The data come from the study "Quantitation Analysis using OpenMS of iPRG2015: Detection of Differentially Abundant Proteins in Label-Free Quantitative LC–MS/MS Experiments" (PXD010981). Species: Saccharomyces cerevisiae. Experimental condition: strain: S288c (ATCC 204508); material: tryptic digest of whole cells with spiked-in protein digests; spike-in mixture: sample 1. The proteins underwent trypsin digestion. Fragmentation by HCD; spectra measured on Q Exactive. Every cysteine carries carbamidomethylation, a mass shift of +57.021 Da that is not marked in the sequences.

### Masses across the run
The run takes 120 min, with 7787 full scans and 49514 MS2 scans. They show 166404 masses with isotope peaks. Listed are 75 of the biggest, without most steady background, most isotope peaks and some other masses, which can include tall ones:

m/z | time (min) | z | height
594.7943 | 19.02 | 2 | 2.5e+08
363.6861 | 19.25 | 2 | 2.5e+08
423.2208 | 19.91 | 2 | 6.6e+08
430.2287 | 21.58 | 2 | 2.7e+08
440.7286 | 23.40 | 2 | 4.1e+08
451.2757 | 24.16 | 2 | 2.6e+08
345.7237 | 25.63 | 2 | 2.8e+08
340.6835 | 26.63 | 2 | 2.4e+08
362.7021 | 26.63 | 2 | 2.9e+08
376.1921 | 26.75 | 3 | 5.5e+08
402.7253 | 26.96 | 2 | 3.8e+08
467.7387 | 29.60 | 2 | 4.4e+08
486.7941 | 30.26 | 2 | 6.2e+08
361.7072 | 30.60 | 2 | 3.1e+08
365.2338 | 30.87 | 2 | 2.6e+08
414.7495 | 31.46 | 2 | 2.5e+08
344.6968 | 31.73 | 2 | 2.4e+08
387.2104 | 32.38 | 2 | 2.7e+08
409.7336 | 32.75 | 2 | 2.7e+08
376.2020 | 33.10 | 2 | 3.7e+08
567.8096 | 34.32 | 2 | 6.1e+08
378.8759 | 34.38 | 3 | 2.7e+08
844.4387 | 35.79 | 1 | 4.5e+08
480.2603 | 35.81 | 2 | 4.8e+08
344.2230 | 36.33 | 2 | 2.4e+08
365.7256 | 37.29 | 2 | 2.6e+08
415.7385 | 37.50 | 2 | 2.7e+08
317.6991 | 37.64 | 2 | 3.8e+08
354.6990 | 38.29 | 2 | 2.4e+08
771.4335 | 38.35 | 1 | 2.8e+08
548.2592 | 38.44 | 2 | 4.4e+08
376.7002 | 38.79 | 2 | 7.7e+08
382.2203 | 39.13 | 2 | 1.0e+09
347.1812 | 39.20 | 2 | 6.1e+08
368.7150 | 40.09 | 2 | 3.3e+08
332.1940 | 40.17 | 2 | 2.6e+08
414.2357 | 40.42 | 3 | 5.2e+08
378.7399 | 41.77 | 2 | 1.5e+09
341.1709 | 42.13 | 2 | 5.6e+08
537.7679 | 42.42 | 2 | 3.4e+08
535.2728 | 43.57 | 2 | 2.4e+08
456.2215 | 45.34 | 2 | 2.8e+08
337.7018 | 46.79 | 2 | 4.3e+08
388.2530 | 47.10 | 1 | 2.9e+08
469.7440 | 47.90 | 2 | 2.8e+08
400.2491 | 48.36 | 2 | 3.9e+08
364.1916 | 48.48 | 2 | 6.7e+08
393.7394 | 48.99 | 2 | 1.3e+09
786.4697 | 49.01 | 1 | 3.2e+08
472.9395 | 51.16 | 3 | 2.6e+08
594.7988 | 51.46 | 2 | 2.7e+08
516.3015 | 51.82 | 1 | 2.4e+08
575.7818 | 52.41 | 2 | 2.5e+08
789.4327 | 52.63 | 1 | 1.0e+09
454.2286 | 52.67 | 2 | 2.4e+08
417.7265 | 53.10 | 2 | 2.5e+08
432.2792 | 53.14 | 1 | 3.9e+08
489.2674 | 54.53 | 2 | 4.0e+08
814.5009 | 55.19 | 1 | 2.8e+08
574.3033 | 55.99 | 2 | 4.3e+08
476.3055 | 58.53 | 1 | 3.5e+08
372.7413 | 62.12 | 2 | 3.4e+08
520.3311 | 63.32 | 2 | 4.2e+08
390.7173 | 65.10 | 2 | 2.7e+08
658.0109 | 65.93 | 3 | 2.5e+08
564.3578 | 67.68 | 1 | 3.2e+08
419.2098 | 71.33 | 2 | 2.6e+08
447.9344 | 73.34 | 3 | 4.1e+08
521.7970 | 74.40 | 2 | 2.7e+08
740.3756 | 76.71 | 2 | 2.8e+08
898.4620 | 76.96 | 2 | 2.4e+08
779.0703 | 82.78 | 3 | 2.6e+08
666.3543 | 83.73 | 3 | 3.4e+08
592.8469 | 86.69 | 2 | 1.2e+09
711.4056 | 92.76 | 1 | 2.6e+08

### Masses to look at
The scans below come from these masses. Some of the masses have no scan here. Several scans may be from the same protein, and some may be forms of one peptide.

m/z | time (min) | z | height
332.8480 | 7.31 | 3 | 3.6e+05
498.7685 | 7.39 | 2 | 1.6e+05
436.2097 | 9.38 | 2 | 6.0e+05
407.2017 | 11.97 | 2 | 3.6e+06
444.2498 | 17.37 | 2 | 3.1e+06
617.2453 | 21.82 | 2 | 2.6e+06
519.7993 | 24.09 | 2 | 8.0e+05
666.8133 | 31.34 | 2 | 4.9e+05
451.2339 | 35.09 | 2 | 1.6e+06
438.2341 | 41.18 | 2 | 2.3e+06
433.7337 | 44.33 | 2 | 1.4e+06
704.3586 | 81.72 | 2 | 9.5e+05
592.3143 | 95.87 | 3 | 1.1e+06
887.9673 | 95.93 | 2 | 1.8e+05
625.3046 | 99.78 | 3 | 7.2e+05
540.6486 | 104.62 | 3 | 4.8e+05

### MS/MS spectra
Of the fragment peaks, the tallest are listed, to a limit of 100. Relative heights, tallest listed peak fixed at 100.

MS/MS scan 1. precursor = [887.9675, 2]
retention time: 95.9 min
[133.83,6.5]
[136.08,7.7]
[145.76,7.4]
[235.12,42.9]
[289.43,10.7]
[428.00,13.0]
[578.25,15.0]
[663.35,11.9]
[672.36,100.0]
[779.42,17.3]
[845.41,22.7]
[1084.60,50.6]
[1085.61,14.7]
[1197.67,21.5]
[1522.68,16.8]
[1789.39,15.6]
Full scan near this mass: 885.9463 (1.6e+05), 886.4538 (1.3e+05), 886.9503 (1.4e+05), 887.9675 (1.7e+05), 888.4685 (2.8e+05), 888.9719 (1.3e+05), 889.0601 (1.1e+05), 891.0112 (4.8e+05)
What each peak is:
* 672.36 = y6
* 1084.60 = y10
* 235.12 = internal PH
* 1197.67 = y11
* 578.25 = b5
Top hit: DDLPHIAILDPITGER 0.60
Protein: UBX domain-containing protein 5 (UBX5, Q06682), if the peptide is right

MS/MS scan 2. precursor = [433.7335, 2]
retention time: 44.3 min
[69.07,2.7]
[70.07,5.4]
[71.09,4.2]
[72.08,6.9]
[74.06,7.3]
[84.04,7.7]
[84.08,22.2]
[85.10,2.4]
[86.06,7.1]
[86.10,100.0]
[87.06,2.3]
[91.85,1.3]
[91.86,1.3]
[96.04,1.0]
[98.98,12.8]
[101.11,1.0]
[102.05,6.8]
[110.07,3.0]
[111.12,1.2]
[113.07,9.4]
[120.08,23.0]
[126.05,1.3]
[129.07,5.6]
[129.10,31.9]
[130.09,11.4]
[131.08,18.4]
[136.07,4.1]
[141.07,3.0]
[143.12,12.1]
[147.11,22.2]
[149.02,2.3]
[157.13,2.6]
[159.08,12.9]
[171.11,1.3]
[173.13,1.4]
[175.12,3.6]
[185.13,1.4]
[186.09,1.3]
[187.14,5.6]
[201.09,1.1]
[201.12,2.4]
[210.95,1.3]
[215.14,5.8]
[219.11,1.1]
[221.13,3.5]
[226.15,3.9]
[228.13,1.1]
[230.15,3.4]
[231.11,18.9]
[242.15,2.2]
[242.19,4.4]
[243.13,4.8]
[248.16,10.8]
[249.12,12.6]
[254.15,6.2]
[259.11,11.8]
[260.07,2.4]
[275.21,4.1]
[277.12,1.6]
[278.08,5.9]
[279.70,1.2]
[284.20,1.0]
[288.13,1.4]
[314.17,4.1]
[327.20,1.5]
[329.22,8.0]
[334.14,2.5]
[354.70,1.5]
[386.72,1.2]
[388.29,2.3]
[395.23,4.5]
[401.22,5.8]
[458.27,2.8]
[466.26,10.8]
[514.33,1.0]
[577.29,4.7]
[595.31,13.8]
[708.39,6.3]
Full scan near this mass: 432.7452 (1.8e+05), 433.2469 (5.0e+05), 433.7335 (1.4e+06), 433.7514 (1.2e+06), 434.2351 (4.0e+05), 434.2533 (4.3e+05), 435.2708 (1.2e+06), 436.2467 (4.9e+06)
What each peak is:
* 86.10 = imm. L/I
* 129.10 = y1-H2O
* 120.08 = imm. F
* 84.08 = imm. K-NH3
* 147.11 = y1
* 231.11 = internal FT-H2O
* 131.08 = a2
* 595.31 = y5
* 159.08 = b2
* 249.12 = internal FT
* 130.09 = y1-NH3
* 248.16 = y2
* 466.26 = y4
* 84.04 = imm. E-H2O
* 74.06 = imm. T
* 102.05 = imm. E
* 708.39 = y6
* 254.15 = b3-H2O
* 215.14 = internal TI
* 187.14 = internal TI-CO
* 243.13 = internal IE
* 577.29 = y5-H2O
* 395.23 = y3
* 314.17 = internal IEA
* 221.13 = internal FT-CO
* 230.15 = y2-H2O
* 141.07 = b2-H2O
* 354.70 = y6²⁺
* 201.09 = internal EA
* 219.11 = internal AF
* 101.11 = imm. K
Top hit: GTIEAFTK 0.80; GTLEAFTK 0.20
The sequence fits with Ile and with Leu.
Protein: Small ribosomal subunit protein uS5m (MRPS5, P33759) (or a close relative)

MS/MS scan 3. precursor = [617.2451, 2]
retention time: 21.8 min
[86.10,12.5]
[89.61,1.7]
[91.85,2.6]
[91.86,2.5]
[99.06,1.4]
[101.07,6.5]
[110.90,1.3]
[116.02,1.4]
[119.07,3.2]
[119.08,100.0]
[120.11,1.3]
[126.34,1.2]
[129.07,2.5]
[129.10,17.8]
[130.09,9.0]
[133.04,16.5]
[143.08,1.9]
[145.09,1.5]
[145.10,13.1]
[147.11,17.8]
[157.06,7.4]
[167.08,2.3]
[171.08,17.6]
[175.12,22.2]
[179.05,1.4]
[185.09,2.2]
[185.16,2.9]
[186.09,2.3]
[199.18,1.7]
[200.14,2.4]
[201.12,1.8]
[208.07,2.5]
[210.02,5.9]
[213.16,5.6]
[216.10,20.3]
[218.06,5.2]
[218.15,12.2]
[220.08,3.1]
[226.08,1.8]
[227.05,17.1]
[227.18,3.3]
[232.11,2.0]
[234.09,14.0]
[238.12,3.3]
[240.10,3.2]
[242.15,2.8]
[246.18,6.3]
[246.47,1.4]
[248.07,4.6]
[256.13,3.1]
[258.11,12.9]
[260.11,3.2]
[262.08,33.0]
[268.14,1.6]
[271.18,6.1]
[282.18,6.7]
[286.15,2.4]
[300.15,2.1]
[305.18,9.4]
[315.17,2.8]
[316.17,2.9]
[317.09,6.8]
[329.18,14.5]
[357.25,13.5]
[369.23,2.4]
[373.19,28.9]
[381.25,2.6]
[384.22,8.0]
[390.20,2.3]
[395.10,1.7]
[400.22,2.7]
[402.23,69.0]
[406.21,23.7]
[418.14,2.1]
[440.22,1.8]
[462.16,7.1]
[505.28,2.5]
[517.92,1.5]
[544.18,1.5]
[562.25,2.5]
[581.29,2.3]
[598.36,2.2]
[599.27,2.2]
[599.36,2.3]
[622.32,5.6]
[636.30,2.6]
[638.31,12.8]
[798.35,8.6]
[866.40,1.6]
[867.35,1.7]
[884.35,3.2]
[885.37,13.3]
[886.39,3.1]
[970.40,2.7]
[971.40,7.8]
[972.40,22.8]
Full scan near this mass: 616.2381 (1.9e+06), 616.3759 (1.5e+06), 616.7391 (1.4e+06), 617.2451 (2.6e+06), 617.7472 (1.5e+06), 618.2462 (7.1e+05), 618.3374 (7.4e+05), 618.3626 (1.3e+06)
What each peak is: none made
Top hit: unassigned

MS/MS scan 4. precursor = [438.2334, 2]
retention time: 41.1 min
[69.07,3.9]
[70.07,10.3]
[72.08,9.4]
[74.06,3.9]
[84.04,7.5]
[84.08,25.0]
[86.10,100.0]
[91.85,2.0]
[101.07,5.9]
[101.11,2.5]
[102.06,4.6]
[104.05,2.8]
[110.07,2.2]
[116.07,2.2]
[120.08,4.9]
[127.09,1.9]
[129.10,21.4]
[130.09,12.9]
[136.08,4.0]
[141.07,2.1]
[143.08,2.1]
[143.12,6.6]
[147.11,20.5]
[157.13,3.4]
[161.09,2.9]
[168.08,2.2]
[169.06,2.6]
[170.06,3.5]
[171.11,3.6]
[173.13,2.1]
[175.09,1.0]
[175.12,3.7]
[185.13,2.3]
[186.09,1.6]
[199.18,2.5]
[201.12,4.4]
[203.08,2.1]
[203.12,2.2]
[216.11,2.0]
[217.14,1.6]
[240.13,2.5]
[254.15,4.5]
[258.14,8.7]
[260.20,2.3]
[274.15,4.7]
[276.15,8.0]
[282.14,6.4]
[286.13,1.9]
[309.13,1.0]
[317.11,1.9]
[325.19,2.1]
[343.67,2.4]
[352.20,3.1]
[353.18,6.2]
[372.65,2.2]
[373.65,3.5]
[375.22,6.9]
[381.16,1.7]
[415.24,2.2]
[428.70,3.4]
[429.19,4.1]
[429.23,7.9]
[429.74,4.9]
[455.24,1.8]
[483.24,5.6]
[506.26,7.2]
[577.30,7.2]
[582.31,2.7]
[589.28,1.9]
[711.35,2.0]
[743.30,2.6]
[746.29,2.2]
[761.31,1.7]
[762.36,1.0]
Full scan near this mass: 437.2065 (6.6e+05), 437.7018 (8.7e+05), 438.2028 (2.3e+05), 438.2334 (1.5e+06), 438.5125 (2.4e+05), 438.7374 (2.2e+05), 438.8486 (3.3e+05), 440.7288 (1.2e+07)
What each peak is:
* 86.10 = imm. L/I
* 84.08 = imm. K-NH3
* 129.10 = y1-H2O
* 147.11 = y1
* 130.09 = y1-NH3
* 72.08 = imm. V
* 258.14 = y2-H2O
* 276.15 = y2
* 429.23 = parent-H2O²⁺
* 84.04 = imm. E-H2O
* 506.26 = y4
* 577.30 = y5
* 375.22 = y3
* 143.12 = internal GL-CO
* 282.14 = b3-NH3
* 353.18 = b4-NH3
* 101.07 = a1
* 483.24 = b5-H2O
* 102.06 = imm. E
* 171.11 = internal GL
* 157.13 = internal LA-CO
* 352.20 = b4-H2O
* 104.05 = imm. M
* 582.31 = b6-H2O
* 169.06 = b2-NH3
* 101.11 = imm. K
* 185.13 = internal LA
* 168.08 = b2-H2O
* 203.08 = internal AM
* 711.35 = b7-H2O
* 186.09 = b2
* 175.09 = internal AM-CO
Top hit: QGLAMVEK 0.99
Protein: Exosome complex component RRP42 (RRP42, Q12277)

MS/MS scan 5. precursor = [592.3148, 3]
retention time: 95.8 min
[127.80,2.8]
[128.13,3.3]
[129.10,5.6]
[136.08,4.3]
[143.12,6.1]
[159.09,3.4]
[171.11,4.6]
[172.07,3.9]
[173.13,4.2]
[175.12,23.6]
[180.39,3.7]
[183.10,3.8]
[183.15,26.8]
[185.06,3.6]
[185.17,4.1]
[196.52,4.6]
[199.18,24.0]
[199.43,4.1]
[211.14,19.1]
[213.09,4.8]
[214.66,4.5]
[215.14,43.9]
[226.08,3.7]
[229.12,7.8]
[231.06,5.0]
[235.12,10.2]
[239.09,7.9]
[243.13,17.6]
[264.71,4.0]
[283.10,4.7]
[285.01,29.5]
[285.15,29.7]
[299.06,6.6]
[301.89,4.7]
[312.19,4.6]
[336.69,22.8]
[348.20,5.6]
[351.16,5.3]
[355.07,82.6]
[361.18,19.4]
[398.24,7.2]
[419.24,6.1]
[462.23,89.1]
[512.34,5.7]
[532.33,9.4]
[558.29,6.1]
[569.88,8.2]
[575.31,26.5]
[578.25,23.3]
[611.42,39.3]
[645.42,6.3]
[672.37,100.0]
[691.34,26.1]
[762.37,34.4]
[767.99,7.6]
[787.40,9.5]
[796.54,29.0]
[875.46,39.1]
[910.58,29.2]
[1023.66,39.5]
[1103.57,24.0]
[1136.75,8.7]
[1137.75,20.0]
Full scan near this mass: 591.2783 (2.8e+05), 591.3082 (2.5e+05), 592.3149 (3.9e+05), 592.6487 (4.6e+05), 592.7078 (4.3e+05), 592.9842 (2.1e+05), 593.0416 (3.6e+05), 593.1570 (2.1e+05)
What each peak is:
* 672.37 = y6
* 462.23 = y4
* 215.14 = internal IT
* 875.46 = b8
* 762.37 = b7
* 183.15 = internal LP-CO
* 575.31 = y5
* 691.34 = b6
* 1103.57 = b10
* 175.12 = y1
* 578.25 = b5
* 336.69 = y6²⁺
* 361.18 = y3
* 211.14 = internal LP
* 235.12 = internal PH
* 787.40 = y7
* 229.12 = internal DL
* 419.24 = internal PHIA
* 558.29 = y5-NH3
* 348.20 = internal LPH
* 231.06 = b2
* 213.09 = internal DP
* 312.19 = internal PIT
Top hit: DDLPHIAILDPITGER 0.99
Protein: UBX domain-containing protein 5 (UBX5, Q06682)

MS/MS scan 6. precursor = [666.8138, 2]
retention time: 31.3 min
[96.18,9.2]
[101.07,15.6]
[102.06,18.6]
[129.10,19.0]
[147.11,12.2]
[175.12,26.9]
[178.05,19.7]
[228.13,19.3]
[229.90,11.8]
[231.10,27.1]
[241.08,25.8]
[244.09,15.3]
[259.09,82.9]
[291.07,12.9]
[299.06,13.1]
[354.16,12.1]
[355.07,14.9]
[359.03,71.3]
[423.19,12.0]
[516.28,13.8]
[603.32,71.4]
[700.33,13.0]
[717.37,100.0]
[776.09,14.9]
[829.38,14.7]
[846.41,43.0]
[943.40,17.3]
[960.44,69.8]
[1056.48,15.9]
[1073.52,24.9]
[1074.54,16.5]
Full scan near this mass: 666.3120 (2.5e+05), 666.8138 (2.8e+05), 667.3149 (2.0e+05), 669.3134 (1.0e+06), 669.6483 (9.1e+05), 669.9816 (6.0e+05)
What each peak is:
* 717.37 = y6
* 259.09 = b2
* 603.32 = y5
* 960.44 = y8
* 846.41 = y7
* 231.10 = a2
* 175.12 = y1
* 241.08 = b2-H2O
* 1073.52 = y9
* 228.13 = internal LN
* 102.06 = a1
* 943.40 = y8-NH3
* 1056.48 = y9-NH3
* 244.09 = internal NE
* 829.38 = y7-NH3
* 516.28 = y4
* 700.33 = y6-NH3
* 354.16 = b3-H2O
Top hit: EELNENSNNIR at M+1 0.99
Protein: Spindle pole body component 110 (SPC110, P32380)

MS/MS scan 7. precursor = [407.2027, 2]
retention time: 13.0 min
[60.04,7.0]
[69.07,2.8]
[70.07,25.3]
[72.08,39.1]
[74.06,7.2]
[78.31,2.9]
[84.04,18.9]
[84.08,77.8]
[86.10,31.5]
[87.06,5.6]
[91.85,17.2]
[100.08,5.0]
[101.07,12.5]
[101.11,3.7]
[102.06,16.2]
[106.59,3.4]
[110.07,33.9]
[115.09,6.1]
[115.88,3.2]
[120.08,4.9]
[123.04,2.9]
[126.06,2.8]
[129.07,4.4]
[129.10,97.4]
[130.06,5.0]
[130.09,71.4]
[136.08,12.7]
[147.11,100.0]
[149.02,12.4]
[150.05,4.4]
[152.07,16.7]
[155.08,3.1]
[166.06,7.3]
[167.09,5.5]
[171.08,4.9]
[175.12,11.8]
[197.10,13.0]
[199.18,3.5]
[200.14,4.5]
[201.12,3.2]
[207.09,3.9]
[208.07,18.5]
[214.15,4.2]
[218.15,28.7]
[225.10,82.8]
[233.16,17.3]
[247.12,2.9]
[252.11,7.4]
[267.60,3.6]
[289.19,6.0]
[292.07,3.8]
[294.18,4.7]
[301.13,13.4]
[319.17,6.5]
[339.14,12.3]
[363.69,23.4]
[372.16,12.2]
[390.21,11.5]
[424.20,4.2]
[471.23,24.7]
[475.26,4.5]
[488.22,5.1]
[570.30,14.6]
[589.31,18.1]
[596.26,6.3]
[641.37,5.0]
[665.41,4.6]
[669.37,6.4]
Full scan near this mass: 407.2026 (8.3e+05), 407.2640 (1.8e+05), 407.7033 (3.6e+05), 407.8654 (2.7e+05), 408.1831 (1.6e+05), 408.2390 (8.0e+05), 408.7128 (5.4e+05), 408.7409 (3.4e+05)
What each peak is:
* 147.11 = y1
* 129.10 = y1-H2O
* 225.10 = b2
* 84.08 = imm. K-NH3
* 130.09 = y1-NH3
* 110.07 = imm. H
* 218.15 = y2
* 363.69 = y6²⁺
* 589.31 = y5
* 197.10 = a2
* 339.14 = b3
* 372.16 = internal NWA
* 60.04 = a1
* 596.26 = b5
* 289.19 = y3
* 87.06 = imm. N
* 200.14 = y2-H2O
* 475.26 = y4
* 207.09 = b2-H2O
* 101.11 = imm. K
* 201.12 = y2-NH3
Top hit: SHNWAAK 0.99
Protein: Large ribosomal subunit protein eL37B (RPL37B, P51402)

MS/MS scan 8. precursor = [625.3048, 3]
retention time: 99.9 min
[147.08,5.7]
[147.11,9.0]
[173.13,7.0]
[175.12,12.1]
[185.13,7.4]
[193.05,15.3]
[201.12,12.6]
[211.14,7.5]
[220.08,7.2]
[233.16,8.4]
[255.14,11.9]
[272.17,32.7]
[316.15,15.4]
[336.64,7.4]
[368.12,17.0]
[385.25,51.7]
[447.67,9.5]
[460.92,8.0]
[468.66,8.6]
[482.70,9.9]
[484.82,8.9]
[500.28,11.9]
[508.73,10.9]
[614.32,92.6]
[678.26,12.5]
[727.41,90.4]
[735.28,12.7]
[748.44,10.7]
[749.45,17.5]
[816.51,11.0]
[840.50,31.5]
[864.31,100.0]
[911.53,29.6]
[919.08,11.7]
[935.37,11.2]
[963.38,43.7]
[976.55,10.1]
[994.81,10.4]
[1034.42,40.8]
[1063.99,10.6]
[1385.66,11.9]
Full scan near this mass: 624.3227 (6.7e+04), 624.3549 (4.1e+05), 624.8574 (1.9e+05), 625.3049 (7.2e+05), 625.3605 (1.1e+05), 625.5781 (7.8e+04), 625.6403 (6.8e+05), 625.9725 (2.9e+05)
What each peak is:
* 864.31 = b7
* 614.32 = y5
* 727.41 = y6
* 385.25 = y3
* 963.38 = b8
* 1034.42 = b9
* 272.17 = y2
* 840.50 = y7
* 911.53 = y8
* 368.12 = b3
* 735.28 = b6
* 678.26 = b5
* 175.12 = y1
* 500.28 = y4
* 255.14 = y2-NH3
* 211.14 = internal LP
* 185.13 = internal AL
Top hit: DHDYFGEVALLNDLPR 0.99
Protein: cAMP-dependent protein kinase regulatory subunit (BCY1, P07278)

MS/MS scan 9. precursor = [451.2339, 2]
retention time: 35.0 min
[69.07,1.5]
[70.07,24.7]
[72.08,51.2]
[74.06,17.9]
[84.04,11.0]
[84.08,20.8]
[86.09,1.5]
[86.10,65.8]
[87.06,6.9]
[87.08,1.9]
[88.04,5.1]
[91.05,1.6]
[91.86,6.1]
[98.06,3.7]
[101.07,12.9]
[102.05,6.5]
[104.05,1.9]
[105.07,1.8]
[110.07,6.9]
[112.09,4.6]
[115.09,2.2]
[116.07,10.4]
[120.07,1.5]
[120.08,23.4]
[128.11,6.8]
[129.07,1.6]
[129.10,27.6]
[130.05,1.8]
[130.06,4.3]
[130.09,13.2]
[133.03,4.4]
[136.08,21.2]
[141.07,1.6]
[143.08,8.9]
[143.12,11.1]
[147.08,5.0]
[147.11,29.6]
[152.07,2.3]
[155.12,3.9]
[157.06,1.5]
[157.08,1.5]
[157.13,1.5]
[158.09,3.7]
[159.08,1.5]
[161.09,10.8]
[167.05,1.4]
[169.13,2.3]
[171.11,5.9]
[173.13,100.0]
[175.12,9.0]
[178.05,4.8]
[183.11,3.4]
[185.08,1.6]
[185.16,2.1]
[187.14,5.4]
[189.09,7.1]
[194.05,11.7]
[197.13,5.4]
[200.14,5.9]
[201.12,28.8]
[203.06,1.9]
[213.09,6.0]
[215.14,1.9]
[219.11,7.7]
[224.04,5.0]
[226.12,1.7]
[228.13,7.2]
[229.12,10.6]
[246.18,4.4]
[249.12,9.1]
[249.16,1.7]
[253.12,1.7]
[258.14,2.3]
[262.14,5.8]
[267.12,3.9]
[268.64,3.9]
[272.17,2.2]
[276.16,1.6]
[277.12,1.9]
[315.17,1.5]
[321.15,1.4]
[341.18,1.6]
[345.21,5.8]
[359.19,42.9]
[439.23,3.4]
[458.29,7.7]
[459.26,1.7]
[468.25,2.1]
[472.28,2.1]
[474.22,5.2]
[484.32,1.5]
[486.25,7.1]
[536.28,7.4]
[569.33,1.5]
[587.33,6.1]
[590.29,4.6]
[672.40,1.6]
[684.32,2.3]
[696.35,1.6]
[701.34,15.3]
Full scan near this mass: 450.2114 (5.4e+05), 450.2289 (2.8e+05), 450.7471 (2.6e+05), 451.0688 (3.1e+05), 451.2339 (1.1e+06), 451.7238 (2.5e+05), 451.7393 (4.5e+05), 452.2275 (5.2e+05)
What each peak is:
* 173.13 = a2
* 86.10 = imm. L/I
* 72.08 = imm. V
* 359.19 = y3
* 147.11 = y1
* 201.12 = b2
* 129.10 = y1-H2O
* 70.07 = imm. P
* 84.08 = imm. K-NH3
* 74.06 = a1
* 701.34 = y6
* 130.09 = y1-NH3
* 229.12 = internal LD
* 228.13 = internal NL
* 87.06 = imm. N
* 213.09 = internal DP
* 200.14 = internal NL-CO
* 262.14 = y2
* 474.22 = y4
* 88.04 = imm. D
* 183.11 = b2-H2O
* 684.32 = y6-NH3
* 341.18 = y3-H2O
* 315.17 = b3
Top hit: TVNLDPDK 0.99
Protein: Ethanolamine-phosphate cytidylyltransferase (ECT1, P33412)

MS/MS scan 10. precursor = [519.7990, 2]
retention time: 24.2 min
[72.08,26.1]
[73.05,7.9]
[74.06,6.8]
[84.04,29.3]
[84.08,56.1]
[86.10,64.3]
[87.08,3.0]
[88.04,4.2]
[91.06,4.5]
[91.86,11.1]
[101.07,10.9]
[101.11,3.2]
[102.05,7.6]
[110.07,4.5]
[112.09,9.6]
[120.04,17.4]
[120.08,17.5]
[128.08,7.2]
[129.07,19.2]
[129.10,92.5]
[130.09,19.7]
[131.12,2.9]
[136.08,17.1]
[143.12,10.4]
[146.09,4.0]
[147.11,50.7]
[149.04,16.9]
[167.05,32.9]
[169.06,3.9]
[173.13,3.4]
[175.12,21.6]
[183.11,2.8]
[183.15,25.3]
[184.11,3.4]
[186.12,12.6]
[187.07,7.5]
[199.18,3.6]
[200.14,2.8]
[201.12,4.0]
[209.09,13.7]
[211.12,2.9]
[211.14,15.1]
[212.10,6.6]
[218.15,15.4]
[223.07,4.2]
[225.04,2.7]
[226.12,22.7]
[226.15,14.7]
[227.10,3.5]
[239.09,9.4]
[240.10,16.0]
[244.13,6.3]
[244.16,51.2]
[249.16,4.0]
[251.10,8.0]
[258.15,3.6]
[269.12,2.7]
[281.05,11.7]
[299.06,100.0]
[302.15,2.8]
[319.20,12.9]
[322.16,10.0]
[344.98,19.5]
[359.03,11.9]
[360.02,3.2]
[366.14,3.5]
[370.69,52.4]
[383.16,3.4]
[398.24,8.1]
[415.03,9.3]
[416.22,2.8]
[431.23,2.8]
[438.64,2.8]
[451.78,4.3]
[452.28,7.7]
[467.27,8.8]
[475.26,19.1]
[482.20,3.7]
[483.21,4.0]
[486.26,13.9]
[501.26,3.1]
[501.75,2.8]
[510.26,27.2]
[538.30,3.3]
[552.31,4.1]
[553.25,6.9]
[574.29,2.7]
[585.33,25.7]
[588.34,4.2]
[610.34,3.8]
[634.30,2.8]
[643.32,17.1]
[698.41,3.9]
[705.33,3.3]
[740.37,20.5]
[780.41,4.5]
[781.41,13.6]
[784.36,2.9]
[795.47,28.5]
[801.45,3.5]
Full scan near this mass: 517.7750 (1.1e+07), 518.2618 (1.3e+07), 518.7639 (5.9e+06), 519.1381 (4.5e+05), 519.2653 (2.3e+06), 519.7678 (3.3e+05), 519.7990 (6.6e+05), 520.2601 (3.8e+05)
What each peak is:
* 129.10 = y1-H2O
* 86.10 = imm. L/I
* 84.08 = imm. K-NH3
* 244.16 = y2
* 147.11 = y1
* 795.47 = y8
* 72.08 = imm. V
* 585.33 = y6
* 226.12 = b2-H2O
* 130.09 = y1-NH3
* 226.15 = y2-H2O
* 486.26 = y5
* 398.24 = y8²⁺
* 244.13 = b2
* 88.04 = a1
* 552.31 = internal PIVGAN
* 698.41 = y7
* 610.34 = b6
* 227.10 = b2-NH3
* 101.11 = imm. K
Top hit: DKPIVGANPK 0.99
Protein: 3-oxoacyl-[acyl-carrier-protein] synthase homolog (CEM1, P39525)

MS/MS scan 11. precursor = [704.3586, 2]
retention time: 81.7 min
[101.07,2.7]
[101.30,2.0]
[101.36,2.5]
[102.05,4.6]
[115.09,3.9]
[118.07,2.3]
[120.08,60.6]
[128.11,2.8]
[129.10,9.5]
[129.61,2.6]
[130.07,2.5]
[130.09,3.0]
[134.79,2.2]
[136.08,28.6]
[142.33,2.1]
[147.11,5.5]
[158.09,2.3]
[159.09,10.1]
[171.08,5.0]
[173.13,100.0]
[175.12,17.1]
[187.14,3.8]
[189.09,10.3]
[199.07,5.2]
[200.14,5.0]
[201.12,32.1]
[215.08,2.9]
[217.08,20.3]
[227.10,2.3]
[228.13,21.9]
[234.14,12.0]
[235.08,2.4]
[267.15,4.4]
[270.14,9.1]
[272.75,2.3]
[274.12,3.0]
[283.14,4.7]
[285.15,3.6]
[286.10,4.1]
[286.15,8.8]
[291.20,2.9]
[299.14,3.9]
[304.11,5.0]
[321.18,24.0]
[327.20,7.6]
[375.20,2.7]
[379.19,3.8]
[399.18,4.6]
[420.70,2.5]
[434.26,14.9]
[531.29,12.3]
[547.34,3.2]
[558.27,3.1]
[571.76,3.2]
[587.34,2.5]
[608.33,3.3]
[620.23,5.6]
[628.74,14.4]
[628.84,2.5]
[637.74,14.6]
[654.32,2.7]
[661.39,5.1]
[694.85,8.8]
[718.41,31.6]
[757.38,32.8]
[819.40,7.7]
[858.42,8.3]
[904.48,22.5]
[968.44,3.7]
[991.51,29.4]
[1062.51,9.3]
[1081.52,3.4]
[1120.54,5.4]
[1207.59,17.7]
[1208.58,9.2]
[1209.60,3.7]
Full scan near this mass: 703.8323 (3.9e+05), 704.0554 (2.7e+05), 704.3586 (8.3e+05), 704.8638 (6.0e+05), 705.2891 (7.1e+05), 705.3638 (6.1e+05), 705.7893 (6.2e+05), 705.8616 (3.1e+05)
What each peak is:
* 173.13 = a2
* 201.12 = b2
* 718.41 = y7
* 991.51 = y9
* 321.18 = y3
* 904.48 = y8
* 228.13 = internal NL
* 217.08 = internal SE
* 1207.59 = y11
* 434.26 = y4
* 234.14 = y2
* 189.09 = internal SE-CO
* 159.09 = imm. W
* 129.10 = y1-H2O
* 270.14 = b3-H2O
* 147.11 = y1
* 1120.54 = y10
* 199.07 = internal SE-H2O
* 661.39 = y6
* 304.11 = internal SES
* 200.14 = internal NL-CO
* 399.18 = b4-H2O
* 102.05 = imm. E
* 286.10 = internal SES-H2O
* 285.15 = internal GNL
* 547.34 = y5
* 130.09 = y1-NH3
* 274.12 = internal SW
Top hit: SLSESWGNLLSSK 0.99
Protein: 3-oxoacyl-[acyl-carrier-protein] synthase homolog (CEM1, P39525)

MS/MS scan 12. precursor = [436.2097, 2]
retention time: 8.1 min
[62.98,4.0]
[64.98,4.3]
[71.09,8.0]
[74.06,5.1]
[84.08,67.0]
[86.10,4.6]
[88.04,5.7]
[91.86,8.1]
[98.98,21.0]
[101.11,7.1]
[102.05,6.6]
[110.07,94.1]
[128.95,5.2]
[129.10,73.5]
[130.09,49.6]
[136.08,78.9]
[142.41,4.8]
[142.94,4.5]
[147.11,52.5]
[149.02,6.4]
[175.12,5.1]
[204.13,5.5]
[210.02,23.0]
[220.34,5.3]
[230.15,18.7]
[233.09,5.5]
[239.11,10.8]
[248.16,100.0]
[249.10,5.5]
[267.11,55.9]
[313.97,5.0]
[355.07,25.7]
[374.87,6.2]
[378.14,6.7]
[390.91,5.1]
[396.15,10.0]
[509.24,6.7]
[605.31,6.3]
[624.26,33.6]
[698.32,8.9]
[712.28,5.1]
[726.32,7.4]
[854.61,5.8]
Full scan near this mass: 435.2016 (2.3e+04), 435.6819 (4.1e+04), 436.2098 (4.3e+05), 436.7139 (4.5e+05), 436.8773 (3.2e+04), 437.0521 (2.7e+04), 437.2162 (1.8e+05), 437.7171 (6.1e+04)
What each peak is:
* 248.16 = y2
* 110.07 = imm. H
* 129.10 = y1-H2O
* 84.08 = imm. K-NH3
* 267.11 = b2
* 147.11 = y1
* 130.09 = y1-NH3
* 624.26 = b5
* 230.15 = y2-H2O
* 239.11 = a2
* 396.15 = b3
* 101.11 = imm. K
* 509.24 = b4
* 378.14 = b3-H2O
* 102.05 = imm. E
* 605.31 = y5
* 88.04 = imm. D
* 249.10 = b2-H2O
* 74.06 = imm. T
* 86.10 = imm. L/I
Top hit: HEEIDTK 0.99
Protein: Small ribosomal subunit protein eS10A (RPS10A, Q08745) (or a close relative)

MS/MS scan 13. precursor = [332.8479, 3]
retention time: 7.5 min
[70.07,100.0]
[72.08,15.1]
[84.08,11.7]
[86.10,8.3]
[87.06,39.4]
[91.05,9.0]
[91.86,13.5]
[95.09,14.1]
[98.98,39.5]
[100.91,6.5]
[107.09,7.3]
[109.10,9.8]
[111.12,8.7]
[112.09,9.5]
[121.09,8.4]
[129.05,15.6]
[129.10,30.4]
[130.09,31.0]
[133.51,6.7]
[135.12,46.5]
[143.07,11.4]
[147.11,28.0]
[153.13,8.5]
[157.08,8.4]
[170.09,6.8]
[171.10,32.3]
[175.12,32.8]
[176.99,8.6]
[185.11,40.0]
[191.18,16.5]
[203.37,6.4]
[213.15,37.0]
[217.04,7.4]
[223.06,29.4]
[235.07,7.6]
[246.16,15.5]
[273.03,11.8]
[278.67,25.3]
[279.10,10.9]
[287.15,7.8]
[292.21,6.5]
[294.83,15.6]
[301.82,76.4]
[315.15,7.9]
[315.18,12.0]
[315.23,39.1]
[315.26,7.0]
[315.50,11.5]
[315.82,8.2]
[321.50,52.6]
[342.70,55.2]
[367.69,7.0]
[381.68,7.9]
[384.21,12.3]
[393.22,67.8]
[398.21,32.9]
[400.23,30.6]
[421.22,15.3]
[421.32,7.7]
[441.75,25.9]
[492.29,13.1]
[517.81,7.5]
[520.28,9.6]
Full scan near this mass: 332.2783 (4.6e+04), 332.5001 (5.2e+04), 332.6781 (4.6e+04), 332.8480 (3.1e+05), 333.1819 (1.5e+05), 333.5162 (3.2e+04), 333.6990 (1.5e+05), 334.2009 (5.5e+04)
What each peak is:
* 70.07 = imm. P
* 393.22 = y6²⁺
* 342.70 = y5²⁺
* 87.06 = a1
* 175.12 = y1
* 400.23 = y3
* 441.75 = y7²⁺
* 278.67 = y4²⁺
* 294.83 = y7³⁺
* 384.21 = y6-H2O²⁺
* 112.09 = imm. R-NH3
Top hit: NPTQRPQR 0.99
Protein: Small ribosomal subunit protein eS10A (RPS10A, Q08745)

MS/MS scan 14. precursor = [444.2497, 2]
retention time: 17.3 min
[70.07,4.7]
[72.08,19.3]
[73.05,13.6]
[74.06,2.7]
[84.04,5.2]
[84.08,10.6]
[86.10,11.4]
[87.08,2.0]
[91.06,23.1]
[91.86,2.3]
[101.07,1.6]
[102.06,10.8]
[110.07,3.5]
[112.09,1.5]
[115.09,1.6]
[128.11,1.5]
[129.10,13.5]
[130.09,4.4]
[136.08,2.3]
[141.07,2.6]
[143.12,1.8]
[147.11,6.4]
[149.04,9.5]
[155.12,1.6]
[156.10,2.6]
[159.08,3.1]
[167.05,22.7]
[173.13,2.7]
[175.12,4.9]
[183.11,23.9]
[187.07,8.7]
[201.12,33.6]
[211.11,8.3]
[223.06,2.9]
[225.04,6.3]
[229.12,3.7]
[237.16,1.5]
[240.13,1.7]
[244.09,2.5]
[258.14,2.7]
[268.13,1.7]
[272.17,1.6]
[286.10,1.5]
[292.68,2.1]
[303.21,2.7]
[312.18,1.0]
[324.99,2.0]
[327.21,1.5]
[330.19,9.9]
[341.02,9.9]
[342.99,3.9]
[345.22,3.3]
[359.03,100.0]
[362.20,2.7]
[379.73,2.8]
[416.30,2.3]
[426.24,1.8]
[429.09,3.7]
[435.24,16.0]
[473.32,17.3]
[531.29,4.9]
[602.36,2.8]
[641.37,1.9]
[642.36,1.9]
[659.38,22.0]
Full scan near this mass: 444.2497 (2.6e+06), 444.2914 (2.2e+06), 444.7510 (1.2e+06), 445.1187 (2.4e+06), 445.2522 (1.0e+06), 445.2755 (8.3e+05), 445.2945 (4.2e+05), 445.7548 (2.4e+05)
What each peak is:
* 201.12 = a2
* 659.38 = y6
* 72.08 = imm. V
* 473.32 = y4
* 435.24 = parent-H2O²⁺
* 129.10 = y1-H2O
* 86.10 = imm. L/I
* 102.06 = a1
* 84.08 = imm. K-NH3
* 330.19 = y6²⁺
* 211.11 = b2-H2O
* 147.11 = y1
* 84.04 = imm. E-H2O
* 130.09 = y1-NH3
* 229.12 = b2
* 602.36 = y5
* 379.73 = y7²⁺
* 303.21 = y2
* 258.14 = a3
* 244.09 = internal GEG
* 416.30 = y3
* 292.68 = y5-H2O²⁺
* 642.36 = y6-NH3
* 641.37 = y6-H2O
* 268.13 = b3-H2O
* 112.09 = imm. R-NH3
* 237.16 = y4²⁺
Top hit: EVGEGIRK 0.99
Protein: NADPH-dependent aldose reductase GRE3 (GRE3, P38715)

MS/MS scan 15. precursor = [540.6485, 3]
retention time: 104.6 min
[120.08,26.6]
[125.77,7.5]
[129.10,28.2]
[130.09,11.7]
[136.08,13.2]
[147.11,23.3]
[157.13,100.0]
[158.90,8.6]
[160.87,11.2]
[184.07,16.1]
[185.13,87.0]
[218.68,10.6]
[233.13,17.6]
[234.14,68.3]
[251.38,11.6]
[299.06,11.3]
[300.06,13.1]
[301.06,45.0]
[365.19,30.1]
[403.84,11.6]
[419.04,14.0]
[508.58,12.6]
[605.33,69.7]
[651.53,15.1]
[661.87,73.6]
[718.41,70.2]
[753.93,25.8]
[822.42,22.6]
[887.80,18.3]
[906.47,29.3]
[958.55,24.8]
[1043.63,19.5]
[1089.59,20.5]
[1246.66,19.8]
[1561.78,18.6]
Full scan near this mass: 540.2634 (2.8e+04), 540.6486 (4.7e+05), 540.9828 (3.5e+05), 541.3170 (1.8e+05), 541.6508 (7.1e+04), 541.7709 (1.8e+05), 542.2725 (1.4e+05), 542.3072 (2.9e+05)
What each peak is:
* 157.13 = a2
* 185.13 = b2
* 661.87 = y11²⁺
* 718.41 = y12²⁺
* 605.33 = y10²⁺
* 234.14 = y2
* 365.19 = y3
* 906.47 = y8
* 129.10 = y1-H2O
* 120.08 = imm. F
* 753.93 = y13²⁺
* 147.11 = y1
* 130.09 = y1-NH3
Top hit: LALLFRPPFSIMSK 0.99
Protein: UBX domain-containing protein 5 (UBX5, Q06682)

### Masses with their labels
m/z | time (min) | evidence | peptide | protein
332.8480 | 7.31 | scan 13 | NPTQRPQR | RPS10A
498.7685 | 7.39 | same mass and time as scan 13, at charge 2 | NPTQRPQR | RPS10A
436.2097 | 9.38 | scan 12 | HEEIDTK | RPS10A (or a close relative)
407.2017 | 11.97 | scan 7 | SHNWAAK | RPL37B
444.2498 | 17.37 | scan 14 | EVGEGIRK | GRE3
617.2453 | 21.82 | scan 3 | unlabelled | -
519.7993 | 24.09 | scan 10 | DKPIVGANPK | CEM1
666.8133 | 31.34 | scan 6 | EELNENSNNIR at M+1 | SPC110
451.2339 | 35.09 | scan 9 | TVNLDPDK | ECT1
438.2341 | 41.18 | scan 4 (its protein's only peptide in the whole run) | QGLAMVEK | RRP42 (rests on one peptide)
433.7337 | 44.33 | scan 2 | GTIEAFTK (I or L uncertain) | MRPS5 (or a close relative)
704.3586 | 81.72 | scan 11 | SLSESWGNLLSSK | CEM1
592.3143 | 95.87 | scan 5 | DDLPHIAILDPITGER | UBX5
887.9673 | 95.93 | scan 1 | DDLPHIAILDPITGER (uncertain) | UBX5, if the peptide is right
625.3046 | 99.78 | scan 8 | DHDYFGEVALLNDLPR | BCY1
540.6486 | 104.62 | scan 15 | LALLFRPPFSIMSK | UBX5

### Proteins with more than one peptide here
- Scans 5 and 15: 2 peptides of UBX domain-containing protein 5 (UBX5, Q06682). These scans cover residues 208-221 and 296-311 of its 500 residues. Scan 1 may belong here too.
- Scans 10 and 11: 2 peptides of 3-oxoacyl-[acyl-carrier-protein] synthase homolog (CEM1, P39525). These scans cover residues 19-31 and 409-418 of its 442 residues.
- Scans 12 and 13: 2 peptides of Small ribosomal subunit protein eS10A (RPS10A, Q08745). These scans cover residues 32-38 and 96-103 of its 105 residues. 1 of the peptides could also come from a close relative.